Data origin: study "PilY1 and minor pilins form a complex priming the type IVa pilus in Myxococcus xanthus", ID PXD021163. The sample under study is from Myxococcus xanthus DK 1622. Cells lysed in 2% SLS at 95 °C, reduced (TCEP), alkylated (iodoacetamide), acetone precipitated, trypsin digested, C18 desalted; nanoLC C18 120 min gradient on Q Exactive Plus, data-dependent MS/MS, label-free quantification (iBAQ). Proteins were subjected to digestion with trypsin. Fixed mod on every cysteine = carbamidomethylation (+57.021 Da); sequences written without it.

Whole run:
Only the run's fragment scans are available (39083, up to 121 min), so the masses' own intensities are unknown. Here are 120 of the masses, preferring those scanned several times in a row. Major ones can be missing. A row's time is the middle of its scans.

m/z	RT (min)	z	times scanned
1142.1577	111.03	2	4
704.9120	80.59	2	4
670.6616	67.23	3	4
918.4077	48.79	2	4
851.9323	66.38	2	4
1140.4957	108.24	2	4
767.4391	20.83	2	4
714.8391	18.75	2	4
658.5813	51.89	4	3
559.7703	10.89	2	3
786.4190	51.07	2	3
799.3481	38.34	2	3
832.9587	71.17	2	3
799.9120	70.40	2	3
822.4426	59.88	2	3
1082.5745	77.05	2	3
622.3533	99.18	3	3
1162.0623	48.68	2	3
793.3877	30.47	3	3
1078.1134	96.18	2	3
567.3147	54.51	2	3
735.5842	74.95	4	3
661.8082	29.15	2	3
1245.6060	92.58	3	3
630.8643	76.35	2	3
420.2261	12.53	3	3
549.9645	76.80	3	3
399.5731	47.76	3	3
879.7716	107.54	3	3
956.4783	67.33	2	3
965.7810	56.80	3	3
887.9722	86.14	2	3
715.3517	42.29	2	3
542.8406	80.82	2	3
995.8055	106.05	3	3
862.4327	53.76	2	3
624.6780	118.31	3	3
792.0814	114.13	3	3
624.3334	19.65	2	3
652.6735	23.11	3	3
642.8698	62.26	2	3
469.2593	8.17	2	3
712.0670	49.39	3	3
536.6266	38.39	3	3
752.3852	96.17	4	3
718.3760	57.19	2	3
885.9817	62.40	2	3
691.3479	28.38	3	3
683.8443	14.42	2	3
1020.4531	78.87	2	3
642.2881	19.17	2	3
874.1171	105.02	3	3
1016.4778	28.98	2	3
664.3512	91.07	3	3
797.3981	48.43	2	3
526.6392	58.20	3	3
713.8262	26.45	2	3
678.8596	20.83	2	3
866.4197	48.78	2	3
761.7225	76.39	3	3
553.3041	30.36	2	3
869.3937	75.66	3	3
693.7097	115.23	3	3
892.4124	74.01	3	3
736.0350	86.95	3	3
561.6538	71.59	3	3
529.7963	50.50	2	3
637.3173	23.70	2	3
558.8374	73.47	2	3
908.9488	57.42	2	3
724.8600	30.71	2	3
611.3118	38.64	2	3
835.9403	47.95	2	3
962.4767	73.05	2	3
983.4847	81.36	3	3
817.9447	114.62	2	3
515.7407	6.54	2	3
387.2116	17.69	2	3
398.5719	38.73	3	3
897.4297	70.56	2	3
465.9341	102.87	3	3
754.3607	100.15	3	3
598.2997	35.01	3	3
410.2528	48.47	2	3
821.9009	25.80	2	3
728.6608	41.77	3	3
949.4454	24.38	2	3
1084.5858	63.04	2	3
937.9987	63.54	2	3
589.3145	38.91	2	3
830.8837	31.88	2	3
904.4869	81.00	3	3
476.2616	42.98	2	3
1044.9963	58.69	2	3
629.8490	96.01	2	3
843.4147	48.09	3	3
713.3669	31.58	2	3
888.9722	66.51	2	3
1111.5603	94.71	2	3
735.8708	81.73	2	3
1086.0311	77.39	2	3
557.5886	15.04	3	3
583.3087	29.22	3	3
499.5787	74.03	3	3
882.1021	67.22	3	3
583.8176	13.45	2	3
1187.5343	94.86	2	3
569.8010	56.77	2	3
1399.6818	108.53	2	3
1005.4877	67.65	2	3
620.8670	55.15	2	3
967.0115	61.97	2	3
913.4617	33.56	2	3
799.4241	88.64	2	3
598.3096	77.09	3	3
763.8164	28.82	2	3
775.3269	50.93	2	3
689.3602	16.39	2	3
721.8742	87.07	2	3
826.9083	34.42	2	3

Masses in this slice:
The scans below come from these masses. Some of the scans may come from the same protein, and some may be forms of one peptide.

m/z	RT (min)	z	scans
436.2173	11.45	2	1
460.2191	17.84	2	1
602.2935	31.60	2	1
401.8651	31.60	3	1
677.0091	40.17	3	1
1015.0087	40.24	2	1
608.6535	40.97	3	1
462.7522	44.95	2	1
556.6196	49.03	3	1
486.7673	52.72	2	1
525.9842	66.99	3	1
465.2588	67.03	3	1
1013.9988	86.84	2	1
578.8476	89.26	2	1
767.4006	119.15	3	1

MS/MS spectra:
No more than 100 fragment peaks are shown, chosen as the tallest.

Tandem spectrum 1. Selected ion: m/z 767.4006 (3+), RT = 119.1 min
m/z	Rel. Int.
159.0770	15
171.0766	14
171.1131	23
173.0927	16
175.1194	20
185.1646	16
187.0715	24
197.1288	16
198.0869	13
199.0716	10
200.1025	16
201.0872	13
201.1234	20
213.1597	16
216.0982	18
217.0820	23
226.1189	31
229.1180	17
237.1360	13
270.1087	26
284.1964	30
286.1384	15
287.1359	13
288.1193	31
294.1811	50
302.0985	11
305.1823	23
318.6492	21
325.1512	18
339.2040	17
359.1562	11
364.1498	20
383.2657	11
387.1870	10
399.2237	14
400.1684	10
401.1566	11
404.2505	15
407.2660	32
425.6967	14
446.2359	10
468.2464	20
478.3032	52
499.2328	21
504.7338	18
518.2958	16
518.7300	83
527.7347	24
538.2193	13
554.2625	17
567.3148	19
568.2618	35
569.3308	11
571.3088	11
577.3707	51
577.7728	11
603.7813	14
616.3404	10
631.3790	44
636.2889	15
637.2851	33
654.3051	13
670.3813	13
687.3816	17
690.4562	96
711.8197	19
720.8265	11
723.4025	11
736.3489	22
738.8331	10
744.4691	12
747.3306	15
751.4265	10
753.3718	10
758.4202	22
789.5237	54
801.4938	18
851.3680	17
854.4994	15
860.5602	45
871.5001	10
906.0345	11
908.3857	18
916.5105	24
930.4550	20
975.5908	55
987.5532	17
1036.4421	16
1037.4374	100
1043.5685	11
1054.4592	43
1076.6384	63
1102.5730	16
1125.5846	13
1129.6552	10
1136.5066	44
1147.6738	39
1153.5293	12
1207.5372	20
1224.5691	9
Peak annotations:
159.0770,int. SA
171.1131,int. VA
173.0927,int. AT
185.1646,int. VL-28
187.0715,int. GE
198.0869,b2-18
199.0716,b2-17
201.1234,int. EV-28
213.1597,int. VL
216.0982,b2
217.0820,int. TD
229.1180,int. EV
237.1360,int. VH
270.1087,b3-17
284.1964,int. AVL
286.1384,int. GEV
287.1359,b3
288.1193,int. ATD
294.1811,y2
302.0985,int. DGE
318.6492,b6-18(2+)
359.1562,int. ATDA
383.2657,int. AVLV
387.1870,int. VATD
399.2237,int. DAVL
400.1684,b4-18
407.2660,y3
425.6967,b8-18(2+)
478.3032,y4
499.2328,b5-18
518.7300,b10-18(2+)
527.7347,b10(2+)
568.2618,b11-18(2+)
577.3707,y5
603.7813,b12-18(2+)
636.2889,b6-18
654.3051,b6
690.4562,y6
711.8197,b14-18(2+)
720.8265,b14(2+)
736.3489,b7-17
753.3718,b7
789.5237,y7
851.3680,b8-17
860.5602,y8
908.3857,b9-17
975.5908,y9
1037.4374,b10-17
1054.4592,b10
1076.6384,y10
1129.6552,y11-18
1136.5066,b11-17
1147.6738,y11
1153.5293,b11
1207.5372,b12-17
1224.5691,b12
What it could be:
- QSAMVHVDGEVATDAVLVALFK (prob. 99%)

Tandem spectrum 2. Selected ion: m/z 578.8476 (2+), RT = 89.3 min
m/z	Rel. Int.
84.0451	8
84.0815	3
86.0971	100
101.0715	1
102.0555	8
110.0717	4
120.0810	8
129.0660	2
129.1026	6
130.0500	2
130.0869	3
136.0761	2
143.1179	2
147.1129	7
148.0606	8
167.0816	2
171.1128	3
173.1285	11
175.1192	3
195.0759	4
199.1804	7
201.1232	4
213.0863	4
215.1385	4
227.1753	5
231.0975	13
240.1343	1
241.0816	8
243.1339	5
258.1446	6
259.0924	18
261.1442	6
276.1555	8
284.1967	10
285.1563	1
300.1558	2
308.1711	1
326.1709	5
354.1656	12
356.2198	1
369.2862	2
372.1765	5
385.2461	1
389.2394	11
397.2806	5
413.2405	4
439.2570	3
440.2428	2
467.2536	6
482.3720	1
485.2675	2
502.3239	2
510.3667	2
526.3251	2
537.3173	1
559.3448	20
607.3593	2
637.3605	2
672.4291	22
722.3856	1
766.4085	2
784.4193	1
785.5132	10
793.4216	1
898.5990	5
Peak annotations:
84.0451,immonium E-18
84.0815,immonium K-17
86.0971,immonium L/I
102.0555,a1
129.1026,y1-18
130.0869,y1-17
143.1179,int. LG-28
147.1129,y1
171.1128,int. LG
199.1804,int. LL-28
215.1385,int. EL-28
227.1753,int. LL
231.0975,a2
241.0816,b2-18
243.1339,int. EL
258.1446,y2-18
259.0924,b2
276.1555,y2
284.1967,int. LLG
354.1656,b3-18
356.2198,int. ELL
372.1765,b3
389.2394,y3
397.2806,int. LLLG
413.2405,int. GILE
467.2536,b4-18
502.3239,y4
559.3448,y5
637.3605,b6-18
672.4291,y6
785.5132,y7
898.5990,y8
What it could be:
- EELLLGILEK (prob. 99%)

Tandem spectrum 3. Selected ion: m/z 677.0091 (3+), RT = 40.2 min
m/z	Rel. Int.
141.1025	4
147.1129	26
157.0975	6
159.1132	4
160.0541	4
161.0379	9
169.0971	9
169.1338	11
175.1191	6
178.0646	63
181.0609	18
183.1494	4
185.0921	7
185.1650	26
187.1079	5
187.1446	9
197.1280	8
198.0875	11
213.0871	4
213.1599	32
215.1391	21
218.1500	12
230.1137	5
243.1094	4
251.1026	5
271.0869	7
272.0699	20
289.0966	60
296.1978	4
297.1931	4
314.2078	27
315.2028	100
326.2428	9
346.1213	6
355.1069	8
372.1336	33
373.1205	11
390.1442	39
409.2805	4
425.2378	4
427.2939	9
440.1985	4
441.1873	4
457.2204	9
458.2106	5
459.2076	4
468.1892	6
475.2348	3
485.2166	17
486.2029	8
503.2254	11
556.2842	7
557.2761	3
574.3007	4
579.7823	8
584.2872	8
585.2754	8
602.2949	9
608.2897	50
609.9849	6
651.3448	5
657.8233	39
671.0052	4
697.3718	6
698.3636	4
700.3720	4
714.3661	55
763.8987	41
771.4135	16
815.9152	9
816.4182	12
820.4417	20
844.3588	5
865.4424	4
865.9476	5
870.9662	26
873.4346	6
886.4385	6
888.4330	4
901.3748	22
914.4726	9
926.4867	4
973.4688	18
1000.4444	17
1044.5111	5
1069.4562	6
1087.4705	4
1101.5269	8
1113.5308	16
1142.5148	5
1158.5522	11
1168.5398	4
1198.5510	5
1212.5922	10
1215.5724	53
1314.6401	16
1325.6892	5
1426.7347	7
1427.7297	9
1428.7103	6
Peak annotations:
141.1025,int. PA-28
147.1129,y1
157.0975,int. VG
169.0971,int. PA
185.0921,int. DP-28
185.1650,int. LV-28
187.1446,int. TL-28
197.1280,int. TL-18
213.0871,int. DP
213.1599,int. LV
215.1391,int. TL
218.1500,y2
230.1137,int. QT
243.1094,int. GGGA
271.0869,b2-18
272.0699,b2-17
289.0966,b2
296.1978,int. TLV-18
297.1931,y3-18
314.2078,int. TLV
315.2028,y3
326.2428,int. LVL
372.1336,b3-18
373.1205,b3-17
390.1442,b3
427.2939,int. TLVL
475.2348,a4
485.2166,b4-18
486.2029,b4-17
503.2254,b4
574.3007,a5
579.7823,y12(2+)
584.2872,b5-18
585.2754,b5-17
602.2949,b5
608.2897,y13(2+)
657.8233,y14(2+)
671.0052,prec-18(3+)
697.3718,b6-18
700.3720,y6
714.3661,y15(2+)
763.8987,y16(2+)
771.4135,y7
820.4417,y17(2+)
870.9662,y18(2+)
886.4385,y8
926.4867,y19-17(2+)
973.4688,y9
1044.5111,y10
1101.5269,y11
1158.5522,y12
1198.5510,y13-17
1215.5724,y13
1314.6401,y14
1427.7297,y15
What it could be:
- CQTLVLVGGGASDANRDPAK (prob. 99%)

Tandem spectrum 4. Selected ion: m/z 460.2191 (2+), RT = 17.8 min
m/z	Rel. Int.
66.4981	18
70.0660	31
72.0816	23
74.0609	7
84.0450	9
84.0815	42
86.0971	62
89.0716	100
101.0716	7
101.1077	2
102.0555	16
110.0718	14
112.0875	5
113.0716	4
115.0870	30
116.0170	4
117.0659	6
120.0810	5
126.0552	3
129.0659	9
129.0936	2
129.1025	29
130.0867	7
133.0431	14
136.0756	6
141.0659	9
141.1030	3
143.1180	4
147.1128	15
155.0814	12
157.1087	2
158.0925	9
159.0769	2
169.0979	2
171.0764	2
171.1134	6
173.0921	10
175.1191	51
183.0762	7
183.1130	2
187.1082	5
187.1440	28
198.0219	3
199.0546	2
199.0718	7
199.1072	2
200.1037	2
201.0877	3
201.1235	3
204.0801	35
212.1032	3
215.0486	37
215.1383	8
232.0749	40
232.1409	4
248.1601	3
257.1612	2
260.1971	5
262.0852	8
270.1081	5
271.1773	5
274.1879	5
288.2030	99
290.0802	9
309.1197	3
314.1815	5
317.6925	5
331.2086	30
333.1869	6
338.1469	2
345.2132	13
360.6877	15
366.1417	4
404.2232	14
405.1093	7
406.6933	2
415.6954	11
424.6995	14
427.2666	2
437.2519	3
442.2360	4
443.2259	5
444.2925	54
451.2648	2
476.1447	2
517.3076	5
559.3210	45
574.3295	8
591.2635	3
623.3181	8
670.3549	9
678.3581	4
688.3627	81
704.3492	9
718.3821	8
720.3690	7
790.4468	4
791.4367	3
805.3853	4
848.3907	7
Peak annotations:
72.0816,immonium V
84.0450,immonium E-18
86.0971,immonium L/I
102.0555,immonium E
112.0875,immonium R-17
133.0431,immonium C(cam)
157.1087,y1-18
158.0925,y1-17
175.1191,y1
204.0801,a2
232.0749,b2
257.1612,y2-17
274.1879,y2
314.1815,y3-17
331.2086,y3
405.1093,int. CED
415.6954,y7-18(2+)
424.6995,y7(2+)
427.2666,y4-17
444.2925,y4
476.1447,b4
559.3210,y5
670.3549,y6-18
688.3627,y6
848.3907,y7
What it could be:
- ACEDLGVR (prob. 99%)

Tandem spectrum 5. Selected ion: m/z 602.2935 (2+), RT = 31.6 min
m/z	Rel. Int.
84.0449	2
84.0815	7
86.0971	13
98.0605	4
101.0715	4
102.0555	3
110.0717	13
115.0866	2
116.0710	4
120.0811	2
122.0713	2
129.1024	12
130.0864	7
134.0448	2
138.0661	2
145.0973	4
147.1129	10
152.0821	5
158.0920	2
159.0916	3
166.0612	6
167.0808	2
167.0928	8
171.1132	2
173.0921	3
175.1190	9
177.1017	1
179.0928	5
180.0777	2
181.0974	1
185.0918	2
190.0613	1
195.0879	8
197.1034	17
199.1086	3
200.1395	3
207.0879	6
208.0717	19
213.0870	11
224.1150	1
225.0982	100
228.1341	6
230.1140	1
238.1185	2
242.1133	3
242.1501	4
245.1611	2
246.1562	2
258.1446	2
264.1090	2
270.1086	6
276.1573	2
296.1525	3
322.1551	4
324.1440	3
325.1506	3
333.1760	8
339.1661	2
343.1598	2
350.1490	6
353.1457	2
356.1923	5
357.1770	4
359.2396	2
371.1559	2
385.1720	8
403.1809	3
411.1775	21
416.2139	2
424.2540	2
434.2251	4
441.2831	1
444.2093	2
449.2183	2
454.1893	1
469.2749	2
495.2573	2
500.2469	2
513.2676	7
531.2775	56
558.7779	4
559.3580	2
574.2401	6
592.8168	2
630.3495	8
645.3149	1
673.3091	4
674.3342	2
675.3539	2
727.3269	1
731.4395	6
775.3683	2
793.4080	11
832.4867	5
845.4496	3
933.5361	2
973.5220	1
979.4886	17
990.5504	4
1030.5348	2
Peak annotations:
84.0449,immonium E-18
84.0815,immonium K-17
102.0555,immonium E
110.0717,immonium H
129.1024,y1-18
130.0864,y1-17
147.1129,y1
159.0916,immonium W
171.1132,int. PT-28
181.0974,int. PT-18
197.1034,a2
199.1086,int. PT
207.0879,b2-18
225.0982,b2
258.1446,y2-18
276.1573,y2
296.1525,int. HW-28
322.1551,int. WY-28
324.1440,int. HW
333.1760,y3
350.1490,int. WY
385.1720,int. PTGE
411.1775,b3
416.2139,y4-18
434.2251,y4
449.2183,int. WYV
513.2676,y5-18
531.2775,y5
558.7779,y9(2+)
574.2401,b4
630.3495,y6
645.3149,a5
673.3091,b5
793.4080,y7
979.4886,y8
What it could be:
- SHWYVPTGEK (prob. 99%)

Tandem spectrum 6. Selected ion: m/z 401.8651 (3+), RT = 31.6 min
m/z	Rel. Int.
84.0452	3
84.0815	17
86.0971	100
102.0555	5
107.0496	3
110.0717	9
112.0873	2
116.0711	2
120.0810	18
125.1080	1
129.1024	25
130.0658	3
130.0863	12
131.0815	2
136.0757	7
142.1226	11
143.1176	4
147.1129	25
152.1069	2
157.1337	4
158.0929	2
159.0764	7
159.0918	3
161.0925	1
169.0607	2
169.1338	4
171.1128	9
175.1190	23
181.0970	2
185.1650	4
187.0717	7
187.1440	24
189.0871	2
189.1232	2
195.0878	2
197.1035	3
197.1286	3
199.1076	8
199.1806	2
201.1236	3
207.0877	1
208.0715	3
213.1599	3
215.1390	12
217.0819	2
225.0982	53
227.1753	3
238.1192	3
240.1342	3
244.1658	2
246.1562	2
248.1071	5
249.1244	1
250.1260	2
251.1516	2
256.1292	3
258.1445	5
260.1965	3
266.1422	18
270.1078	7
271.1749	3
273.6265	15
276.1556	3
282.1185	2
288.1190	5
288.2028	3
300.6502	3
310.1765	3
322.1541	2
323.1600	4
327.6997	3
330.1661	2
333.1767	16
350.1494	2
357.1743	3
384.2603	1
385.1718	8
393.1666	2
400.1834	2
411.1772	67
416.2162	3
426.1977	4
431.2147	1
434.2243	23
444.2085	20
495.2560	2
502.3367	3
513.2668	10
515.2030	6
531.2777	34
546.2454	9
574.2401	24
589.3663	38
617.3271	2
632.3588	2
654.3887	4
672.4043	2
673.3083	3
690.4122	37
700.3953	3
Same neutral mass as scan 5, at another charge and at about the same time. Shared peaks include that scan's b3, b4, b5, y1, y2, y3, y4 and y5.
Peak annotations:
84.0452,immonium E-18
84.0815,immonium K-17
102.0555,immonium E
110.0717,immonium H
129.1024,y1-18
130.0658,y2-17(2+)
130.0863,y1-17
136.0757,immonium Y
147.1129,y1
159.0918,immonium W
197.1035,a2
207.0877,b2-18
225.0982,b2
238.1192,int. PTG-18
256.1292,int. PTG
258.1445,y2-18
266.1422,y5(2+)
270.1078,int. TGE-18
276.1556,y2
288.1190,int. TGE
333.1767,y3
385.1718,int. PTGE
393.1666,b3-18
411.1772,b3
416.2162,y4-18
434.2243,y4
513.2668,y5-18
531.2777,y5
546.2454,a4
574.2401,b4
673.3083,b5
What it could be:
- SHWYVPTGEK (prob. 99%)

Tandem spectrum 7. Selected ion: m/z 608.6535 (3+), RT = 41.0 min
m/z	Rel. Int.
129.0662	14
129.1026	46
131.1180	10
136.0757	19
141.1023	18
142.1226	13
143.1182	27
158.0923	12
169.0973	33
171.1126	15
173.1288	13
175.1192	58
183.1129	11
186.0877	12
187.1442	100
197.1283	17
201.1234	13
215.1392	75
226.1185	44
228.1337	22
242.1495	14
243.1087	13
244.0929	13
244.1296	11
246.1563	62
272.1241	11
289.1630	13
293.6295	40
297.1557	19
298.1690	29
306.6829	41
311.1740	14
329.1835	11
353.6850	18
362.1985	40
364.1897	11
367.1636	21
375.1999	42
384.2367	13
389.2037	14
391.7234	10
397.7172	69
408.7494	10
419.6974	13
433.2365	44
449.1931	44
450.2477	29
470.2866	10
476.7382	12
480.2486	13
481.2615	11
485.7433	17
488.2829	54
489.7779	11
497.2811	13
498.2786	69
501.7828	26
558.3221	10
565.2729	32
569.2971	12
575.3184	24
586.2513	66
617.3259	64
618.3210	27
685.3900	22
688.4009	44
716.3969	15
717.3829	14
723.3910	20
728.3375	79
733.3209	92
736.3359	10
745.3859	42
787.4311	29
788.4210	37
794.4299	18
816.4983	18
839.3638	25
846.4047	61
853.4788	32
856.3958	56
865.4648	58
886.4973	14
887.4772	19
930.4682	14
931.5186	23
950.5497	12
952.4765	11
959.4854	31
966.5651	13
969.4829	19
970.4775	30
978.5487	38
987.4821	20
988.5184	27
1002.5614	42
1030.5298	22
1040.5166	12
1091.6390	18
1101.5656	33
Peak annotations:
158.0923,y1-17
175.1192,y1
289.1630,y3
293.6295,y5(2+)
297.1557,int. PQA
298.1690,b5(2+)
353.6850,b6-17(2+)
362.1985,b6(2+)
367.1636,y6(2+)
384.2367,b3
389.2037,b7-17(2+)
397.7172,b7(2+)
433.2365,b8(2+)
449.1931,y4
470.2866,a4
480.2486,y8(2+)
481.2615,b9-17(2+)
489.7779,b9(2+)
498.2786,b4
586.2513,y5
723.3910,b6
733.3209,y6
794.4299,b7
846.4047,y7
865.4648,b8
950.5497,a9
959.4854,y8
978.5487,b9
1030.5298,y9
1091.6390,b10
1101.5656,y10
What it could be:
- RVQNPQAALLFHCGGR (prob. 99%)
Another precursor seems to contribute: ITVDKDNTTIVDGAGGQQEIEAR (4+, m/z 608.31): b2 215.1392, y2 246.1563, y3 375.1999, y4 488.2829, y5 617.3259, y6 745.3859, y8 930.4682, y9 987.4821

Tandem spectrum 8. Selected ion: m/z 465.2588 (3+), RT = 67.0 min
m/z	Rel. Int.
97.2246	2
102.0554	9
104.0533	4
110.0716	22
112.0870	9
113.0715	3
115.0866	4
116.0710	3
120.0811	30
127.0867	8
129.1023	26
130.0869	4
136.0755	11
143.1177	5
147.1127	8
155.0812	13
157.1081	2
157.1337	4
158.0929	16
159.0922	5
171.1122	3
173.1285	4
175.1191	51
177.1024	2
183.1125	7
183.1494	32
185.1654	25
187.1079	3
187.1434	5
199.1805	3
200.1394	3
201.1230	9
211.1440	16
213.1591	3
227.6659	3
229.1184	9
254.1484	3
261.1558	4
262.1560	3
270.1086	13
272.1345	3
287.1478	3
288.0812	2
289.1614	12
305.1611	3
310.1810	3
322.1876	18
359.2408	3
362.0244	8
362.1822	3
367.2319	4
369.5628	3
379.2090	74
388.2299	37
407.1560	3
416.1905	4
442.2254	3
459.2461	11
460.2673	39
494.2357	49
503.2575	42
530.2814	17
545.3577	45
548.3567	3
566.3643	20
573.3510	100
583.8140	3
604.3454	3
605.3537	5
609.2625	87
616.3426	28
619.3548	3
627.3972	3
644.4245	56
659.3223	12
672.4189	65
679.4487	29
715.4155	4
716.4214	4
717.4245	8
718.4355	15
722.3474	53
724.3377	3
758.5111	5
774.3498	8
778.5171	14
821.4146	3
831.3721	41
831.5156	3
Peak annotations:
112.0870,immonium R-17
120.0811,immonium F
143.1177,int. GL-28
157.1081,y1-18
158.0929,y1-17
171.1122,int. GL
175.1191,y1
185.1654,int. LV-28
201.1230,int. ID-28
213.1591,int. LV
229.1184,int. ID
287.1478,b2-17
288.0812,int. DDG
305.1611,y2-17
322.1876,y2
362.1822,y3-17
379.2090,y3
460.2673,b4
494.2357,y4
545.3577,a5
573.3510,b5
609.2625,y5
644.4245,a6
672.4189,b6
722.3474,y6
821.4146,y7
What it could be:
- RFVGLVIDDGFR (prob. 99%)

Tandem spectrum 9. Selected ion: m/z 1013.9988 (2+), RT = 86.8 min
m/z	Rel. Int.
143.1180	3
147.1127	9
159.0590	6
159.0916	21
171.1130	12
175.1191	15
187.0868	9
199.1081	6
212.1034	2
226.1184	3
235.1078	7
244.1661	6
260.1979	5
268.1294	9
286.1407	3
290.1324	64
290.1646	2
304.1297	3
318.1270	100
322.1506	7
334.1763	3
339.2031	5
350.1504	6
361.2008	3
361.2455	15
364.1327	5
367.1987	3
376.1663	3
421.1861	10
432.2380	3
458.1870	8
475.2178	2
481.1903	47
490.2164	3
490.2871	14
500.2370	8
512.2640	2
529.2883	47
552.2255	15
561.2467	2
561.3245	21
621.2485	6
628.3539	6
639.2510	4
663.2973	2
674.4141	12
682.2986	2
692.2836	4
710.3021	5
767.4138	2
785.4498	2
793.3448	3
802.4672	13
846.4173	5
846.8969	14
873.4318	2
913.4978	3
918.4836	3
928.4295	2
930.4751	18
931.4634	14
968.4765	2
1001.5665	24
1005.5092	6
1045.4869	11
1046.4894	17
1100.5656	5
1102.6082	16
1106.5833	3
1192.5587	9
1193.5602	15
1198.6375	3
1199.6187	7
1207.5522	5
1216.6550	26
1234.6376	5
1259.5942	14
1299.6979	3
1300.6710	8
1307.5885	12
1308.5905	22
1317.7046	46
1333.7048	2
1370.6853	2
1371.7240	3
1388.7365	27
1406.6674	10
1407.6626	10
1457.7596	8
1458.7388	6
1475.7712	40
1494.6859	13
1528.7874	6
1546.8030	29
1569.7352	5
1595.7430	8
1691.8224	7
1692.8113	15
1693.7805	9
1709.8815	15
Peak annotations:
147.1127,y1
159.0916,immonium W
235.1078,int. YA
260.1979,y2
290.1324,a2
318.1270,b2
350.1504,int. WY
361.2455,y3
421.1861,int. WYA
481.1903,b3
490.2871,y4
552.2255,b4
561.3245,y5
621.2485,b5-18
639.2510,b5
674.4141,y6
682.2986,a6
692.2836,b6-18
710.3021,b6
785.4498,y7-17
793.3448,b7-18
802.4672,y7
913.4978,y8-17
1001.5665,y9
1102.6082,y10
1198.6375,y11-18
1199.6187,y11-17
1216.6550,y11
1299.6979,y12-18
1300.6710,y12-17
1317.7046,y12
1371.7240,y13-17
1388.7365,y13
1457.7596,y14-18
1458.7388,y14-17
1475.7712,y14
1528.7874,y15-18
1546.8030,y15
1709.8815,y16
What it could be:
- MWYASATNTAQQLAETLK (prob. 99%)

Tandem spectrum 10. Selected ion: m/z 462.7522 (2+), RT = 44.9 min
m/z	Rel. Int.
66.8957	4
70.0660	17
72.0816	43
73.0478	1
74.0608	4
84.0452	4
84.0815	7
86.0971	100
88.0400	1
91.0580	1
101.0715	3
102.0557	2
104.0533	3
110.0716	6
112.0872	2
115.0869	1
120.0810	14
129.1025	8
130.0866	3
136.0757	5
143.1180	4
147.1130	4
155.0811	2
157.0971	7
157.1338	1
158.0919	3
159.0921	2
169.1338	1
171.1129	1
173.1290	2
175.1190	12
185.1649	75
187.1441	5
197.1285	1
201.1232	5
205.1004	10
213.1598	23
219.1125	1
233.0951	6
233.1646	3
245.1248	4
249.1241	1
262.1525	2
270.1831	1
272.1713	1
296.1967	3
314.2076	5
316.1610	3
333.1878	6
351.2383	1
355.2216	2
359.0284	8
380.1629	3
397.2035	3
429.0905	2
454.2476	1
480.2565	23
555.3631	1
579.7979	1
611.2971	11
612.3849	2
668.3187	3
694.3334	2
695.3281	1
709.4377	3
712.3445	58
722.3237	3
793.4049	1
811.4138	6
Peak annotations:
72.0816,immonium V
74.0608,immonium T
86.0971,immonium L/I
104.0533,immonium M
112.0872,immonium R-17
120.0810,immonium F
158.0919,y1-17
173.1290,int. VT-28
175.1190,y1
185.1649,a2
201.1232,int. VT
205.1004,int. TM-28
213.1598,b2
219.1125,int. FA
233.0951,int. TM
245.1248,y2-17
262.1525,y2
296.1967,b3-18
314.2076,b3
316.1610,y3-17
333.1878,y3
380.1629,int. TMF
397.2035,y7-18(2+)
480.2565,y4
611.2971,y5
694.3334,y6-18
712.3445,y6
793.4049,y7-18
811.4138,y7
What it could be:
- LVTMFASR (prob. 99%)

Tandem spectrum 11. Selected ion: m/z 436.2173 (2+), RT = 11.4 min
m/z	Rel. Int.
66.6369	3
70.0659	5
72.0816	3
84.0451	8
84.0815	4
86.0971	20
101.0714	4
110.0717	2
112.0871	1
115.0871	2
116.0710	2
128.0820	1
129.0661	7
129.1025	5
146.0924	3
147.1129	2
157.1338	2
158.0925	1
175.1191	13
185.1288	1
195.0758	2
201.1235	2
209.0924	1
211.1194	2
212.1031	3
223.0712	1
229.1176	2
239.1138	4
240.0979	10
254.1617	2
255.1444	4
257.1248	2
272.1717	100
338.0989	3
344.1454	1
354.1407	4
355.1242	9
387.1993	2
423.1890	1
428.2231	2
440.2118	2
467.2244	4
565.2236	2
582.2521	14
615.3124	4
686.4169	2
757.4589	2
Peak annotations:
70.0659,immonium P
84.0451,immonium Q-17
86.0971,immonium L/I
101.0714,a1
112.0871,immonium R-17
158.0925,y1-17
175.1191,y1
201.1235,int. DL-28
229.1176,int. DL
239.1138,b2-18
240.0979,b2-17
254.1617,y2-18
255.1444,y2-17
257.1248,b2
272.1717,y2
344.1454,int. DLD
354.1407,b3-18
355.1242,b3-17
387.1993,y3
467.2244,b4-18
582.2521,b5-18
615.3124,y5
What it could be:
- QQDLDPR (prob. 99%)

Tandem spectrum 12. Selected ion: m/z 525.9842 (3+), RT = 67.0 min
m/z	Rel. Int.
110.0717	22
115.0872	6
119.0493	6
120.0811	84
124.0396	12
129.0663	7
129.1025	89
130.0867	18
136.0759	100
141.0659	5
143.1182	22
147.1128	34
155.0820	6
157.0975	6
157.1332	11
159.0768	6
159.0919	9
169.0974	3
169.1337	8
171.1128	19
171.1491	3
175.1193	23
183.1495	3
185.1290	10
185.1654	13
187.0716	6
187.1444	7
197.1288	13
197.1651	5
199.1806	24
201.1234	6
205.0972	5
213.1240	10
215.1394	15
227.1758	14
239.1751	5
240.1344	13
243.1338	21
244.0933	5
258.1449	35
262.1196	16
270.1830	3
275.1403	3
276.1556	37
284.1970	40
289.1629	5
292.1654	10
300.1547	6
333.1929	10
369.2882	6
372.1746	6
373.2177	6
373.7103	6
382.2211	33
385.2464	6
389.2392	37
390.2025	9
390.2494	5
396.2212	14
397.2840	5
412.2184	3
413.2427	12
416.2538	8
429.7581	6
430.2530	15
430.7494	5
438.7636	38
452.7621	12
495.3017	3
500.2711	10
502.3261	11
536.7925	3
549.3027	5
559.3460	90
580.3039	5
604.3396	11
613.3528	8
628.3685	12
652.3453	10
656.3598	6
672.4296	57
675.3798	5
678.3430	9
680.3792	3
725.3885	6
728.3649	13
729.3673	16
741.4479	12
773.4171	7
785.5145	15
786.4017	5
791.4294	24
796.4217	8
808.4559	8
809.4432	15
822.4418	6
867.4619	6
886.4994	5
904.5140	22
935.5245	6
Relative to scan 2, the neutral mass is about 419.25 Da heavier. Shared peaks include that scan's y1, y2, y3, y4, y5, y6 and y7. Shifted by that mass: that scan's b2 to 678.3430 (b5 here), b3 to 791.4294 (b6 here).
Peak annotations:
129.1025,y1-18
130.0867,y1-17
136.0759,immonium Y
147.1128,y1
258.1449,y2-18
275.1403,b2-17
276.1556,y2
284.1970,int. LLG
292.1654,b2
372.1746,int. EEL
389.2392,y3
396.2212,b6(2+)
397.2840,int. LLLG
413.2427,int. GILE
452.7621,b7(2+)
500.2711,int. KEEL
502.3261,y4
549.3027,b4
559.3460,y5
672.4296,y6
678.3430,b5
773.4171,b6-18
785.5145,y7
791.4294,b6
886.4994,b7-18
904.5140,b7
What it could be:
- YKKEELLLGILEK (prob. 99%)

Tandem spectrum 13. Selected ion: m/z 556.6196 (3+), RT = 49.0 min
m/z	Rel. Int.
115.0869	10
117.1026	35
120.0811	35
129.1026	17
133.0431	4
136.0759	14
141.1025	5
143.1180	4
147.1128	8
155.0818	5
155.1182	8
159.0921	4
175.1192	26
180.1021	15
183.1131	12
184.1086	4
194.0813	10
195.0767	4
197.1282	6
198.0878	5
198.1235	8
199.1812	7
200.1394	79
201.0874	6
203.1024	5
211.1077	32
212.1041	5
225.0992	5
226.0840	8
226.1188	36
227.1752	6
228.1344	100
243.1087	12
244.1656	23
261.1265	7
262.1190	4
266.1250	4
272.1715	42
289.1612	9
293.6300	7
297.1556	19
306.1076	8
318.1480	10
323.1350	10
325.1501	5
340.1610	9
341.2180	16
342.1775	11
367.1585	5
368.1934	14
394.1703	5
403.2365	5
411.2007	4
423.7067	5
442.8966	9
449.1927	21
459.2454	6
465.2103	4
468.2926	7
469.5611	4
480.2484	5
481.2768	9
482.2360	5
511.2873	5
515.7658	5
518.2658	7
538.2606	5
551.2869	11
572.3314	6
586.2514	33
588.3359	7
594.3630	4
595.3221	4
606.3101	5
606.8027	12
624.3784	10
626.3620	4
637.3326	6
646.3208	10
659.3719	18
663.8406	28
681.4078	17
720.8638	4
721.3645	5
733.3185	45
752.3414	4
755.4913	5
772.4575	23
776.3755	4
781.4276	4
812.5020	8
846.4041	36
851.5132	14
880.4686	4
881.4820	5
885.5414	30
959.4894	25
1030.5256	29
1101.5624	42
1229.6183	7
Compared with scan 7, the neutral mass is about 156.10 Da lighter. Recurring here: that scan's y5, y5(2+), y6, y7, y8, y8(2+), y9 and y10. Moved by the same mass: that scan's b3 to 228.1344 (b2 here), b4 to 342.1775 (b3 here).
Peak annotations:
120.0811,immonium F
133.0431,immonium C(cam)
175.1192,y1
184.1086,int. NP-28
198.1235,int. PQ-28
199.1812,int. LL-28
200.1394,a2
211.1077,b2-17
212.1041,int. NP
225.0992,y4(2+)
226.1188,int. PQ
227.1752,int. LL
228.1344,b2
243.1087,int. QN
289.1612,y3
293.6300,y5(2+)
297.1556,int. PQA
325.1501,b3-17
340.1610,int. QNP
342.1775,b3
368.1934,int. PQAA
411.2007,int. NPQA
423.7067,y7(2+)
442.8966,y12(3+)
449.1927,y4
480.2484,y8(2+)
481.2768,int. PQAAL
515.7658,y9(2+)
551.2869,y10(2+)
586.2514,y5
594.3630,int. PQAALL
606.8027,y11-17(2+)
663.8406,y12(2+)
720.8638,y13(2+)
721.3645,y13(2+) isotope
733.3185,y6
776.3755,y14-17(2+)
846.4041,y7
959.4894,y8
1030.5256,y9
1101.5624,y10
1229.6183,y11
What it could be:
- VQNPQAALLFHCGGR (prob. 99%)

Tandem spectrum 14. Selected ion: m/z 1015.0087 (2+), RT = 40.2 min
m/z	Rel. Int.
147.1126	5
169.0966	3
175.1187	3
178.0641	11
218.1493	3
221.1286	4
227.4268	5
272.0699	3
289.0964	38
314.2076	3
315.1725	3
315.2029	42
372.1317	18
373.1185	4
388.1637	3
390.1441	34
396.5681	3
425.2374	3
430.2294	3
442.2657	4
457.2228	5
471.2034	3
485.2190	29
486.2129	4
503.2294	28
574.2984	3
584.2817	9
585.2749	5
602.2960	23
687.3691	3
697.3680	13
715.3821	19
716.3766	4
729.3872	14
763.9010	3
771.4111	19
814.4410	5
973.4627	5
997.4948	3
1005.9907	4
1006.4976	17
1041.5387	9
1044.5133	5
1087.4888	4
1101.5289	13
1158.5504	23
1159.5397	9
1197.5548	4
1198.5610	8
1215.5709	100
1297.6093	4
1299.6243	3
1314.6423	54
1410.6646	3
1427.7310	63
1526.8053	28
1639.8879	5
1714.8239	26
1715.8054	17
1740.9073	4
Same neutral mass as scan 3, at another charge and at about the same time. Recurring here: that scan's y9, y10, y11, y12, y13, y14, y15 and y16(2+).
Peak annotations:
147.1126,y1
169.0966,int. PA
218.1493,y2
272.0699,b2-17
289.0964,b2
314.2076,int. TLV
315.2029,y3
372.1317,b3-18
373.1185,b3-17
390.1441,b3
430.2294,y4
442.2657,int. QTLV
485.2190,b4-18
503.2294,b4
574.2984,a5
584.2817,b5-18
585.2749,b5-17
602.2960,b5
697.3680,b6-18
715.3821,b6
763.9010,y16(2+)
771.4111,y7
814.4410,b7
973.4627,y9
1006.4976,prec-17(2+)
1044.5133,y10
1101.5289,y11
1158.5504,y12
1197.5548,y13-18
1215.5709,y13
1297.6093,y14-17
1314.6423,y14
1427.7310,y15
1526.8053,y16
1639.8879,y17
1714.8239,b17
1740.9073,y18
What it could be:
- CQTLVLVGGGASDANRDPAK (prob. 99%)

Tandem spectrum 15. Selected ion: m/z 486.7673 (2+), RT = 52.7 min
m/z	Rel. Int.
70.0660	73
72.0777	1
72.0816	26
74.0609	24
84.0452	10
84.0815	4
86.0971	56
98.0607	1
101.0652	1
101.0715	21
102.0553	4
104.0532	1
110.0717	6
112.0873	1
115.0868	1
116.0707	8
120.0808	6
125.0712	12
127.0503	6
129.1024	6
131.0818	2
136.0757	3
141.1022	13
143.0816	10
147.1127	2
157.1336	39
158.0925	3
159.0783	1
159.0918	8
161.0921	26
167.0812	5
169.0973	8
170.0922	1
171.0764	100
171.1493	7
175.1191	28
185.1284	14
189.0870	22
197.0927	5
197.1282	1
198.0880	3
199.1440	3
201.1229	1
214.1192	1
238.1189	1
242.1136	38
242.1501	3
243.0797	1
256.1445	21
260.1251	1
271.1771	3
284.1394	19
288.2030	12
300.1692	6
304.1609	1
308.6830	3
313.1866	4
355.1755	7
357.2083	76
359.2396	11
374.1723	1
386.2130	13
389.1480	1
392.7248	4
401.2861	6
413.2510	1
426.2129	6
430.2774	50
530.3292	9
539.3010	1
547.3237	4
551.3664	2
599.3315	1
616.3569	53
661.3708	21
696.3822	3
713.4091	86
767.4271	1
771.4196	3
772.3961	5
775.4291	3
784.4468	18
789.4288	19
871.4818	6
Peak annotations:
70.0660,immonium P
74.0609,a1
86.0971,immonium L/I
112.0873,immonium R-17
115.0868,int. AA-28
131.0818,int. SA-28
141.1022,int. AP-28
143.0816,int. AA
157.1336,int. AL-28
158.0925,y1-17
159.0783,int. SA
159.0918,immonium W
161.0921,a2
169.0973,int. AP
171.0764,b2-18
175.1191,y1
185.1284,int. AL
189.0870,b2
242.1136,b3-18
256.1445,int. PW-28
260.1251,b3
271.1771,y2-17
284.1394,int. PW
288.2030,y2
300.1692,y5-17(2+)
308.6830,y5(2+)
355.1755,int. APW
357.2083,y6(2+)
359.2396,y3
392.7248,y7(2+)
413.2510,y4-17
426.2129,int. APWA
430.2774,y4
539.3010,int. PWAAL
599.3315,y5-17
616.3569,y5
696.3822,y6-17
713.4091,y6
767.4271,y7-17
784.4468,y7
871.4818,y8
What it could be:
- TSAPWAALR (prob. 99%)

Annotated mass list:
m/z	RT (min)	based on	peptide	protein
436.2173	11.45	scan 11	QQDLDPR	FIST domain protein (Q1DEC3)
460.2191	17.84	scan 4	ACEDLGVR	FIST domain protein (Q1DEC3)
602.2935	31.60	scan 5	SHWYVPTGEK	FIST domain protein (Q1DEC3)
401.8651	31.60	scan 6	SHWYVPTGEK	FIST domain protein (Q1DEC3)
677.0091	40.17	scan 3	CQTLVLVGGGASDANRDPAK	FIST domain protein (Q1DEC3)
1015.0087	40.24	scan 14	CQTLVLVGGGASDANRDPAK	FIST domain protein (Q1DEC3)
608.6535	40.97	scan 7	RVQNPQAALLFHCGGR	FIST domain protein (Q1DEC3)
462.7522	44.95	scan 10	LVTMFASR	FIST domain protein (Q1DEC3)
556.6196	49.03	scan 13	VQNPQAALLFHCGGR	FIST domain protein (Q1DEC3)
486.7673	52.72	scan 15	TSAPWAALR	FIST domain protein (Q1DEC3)
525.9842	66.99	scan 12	YKKEELLLGILEK	FIST domain protein (Q1DEC3)
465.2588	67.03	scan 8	RFVGLVIDDGFR	FIST domain protein (Q1DEC3)
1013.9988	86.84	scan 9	MWYASATNTAQQLAETLK	FIST domain protein (Q1DEC3)
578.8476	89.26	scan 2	EELLLGILEK	FIST domain protein (Q1DEC3)
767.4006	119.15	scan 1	QSAMVHVDGEVATDAVLVALFK	FIST domain protein (Q1DEC3)

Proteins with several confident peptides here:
- Scans 1, 2, 3, 4, 5, 6, 7, 8, 9, 10, 11, 12, 13, 14 and 15: 13 peptides of FIST domain protein (MXAN_0734, Q1DEC3). These scans cover residues 29-36, 110-210 and 316-349 of its 381 residues.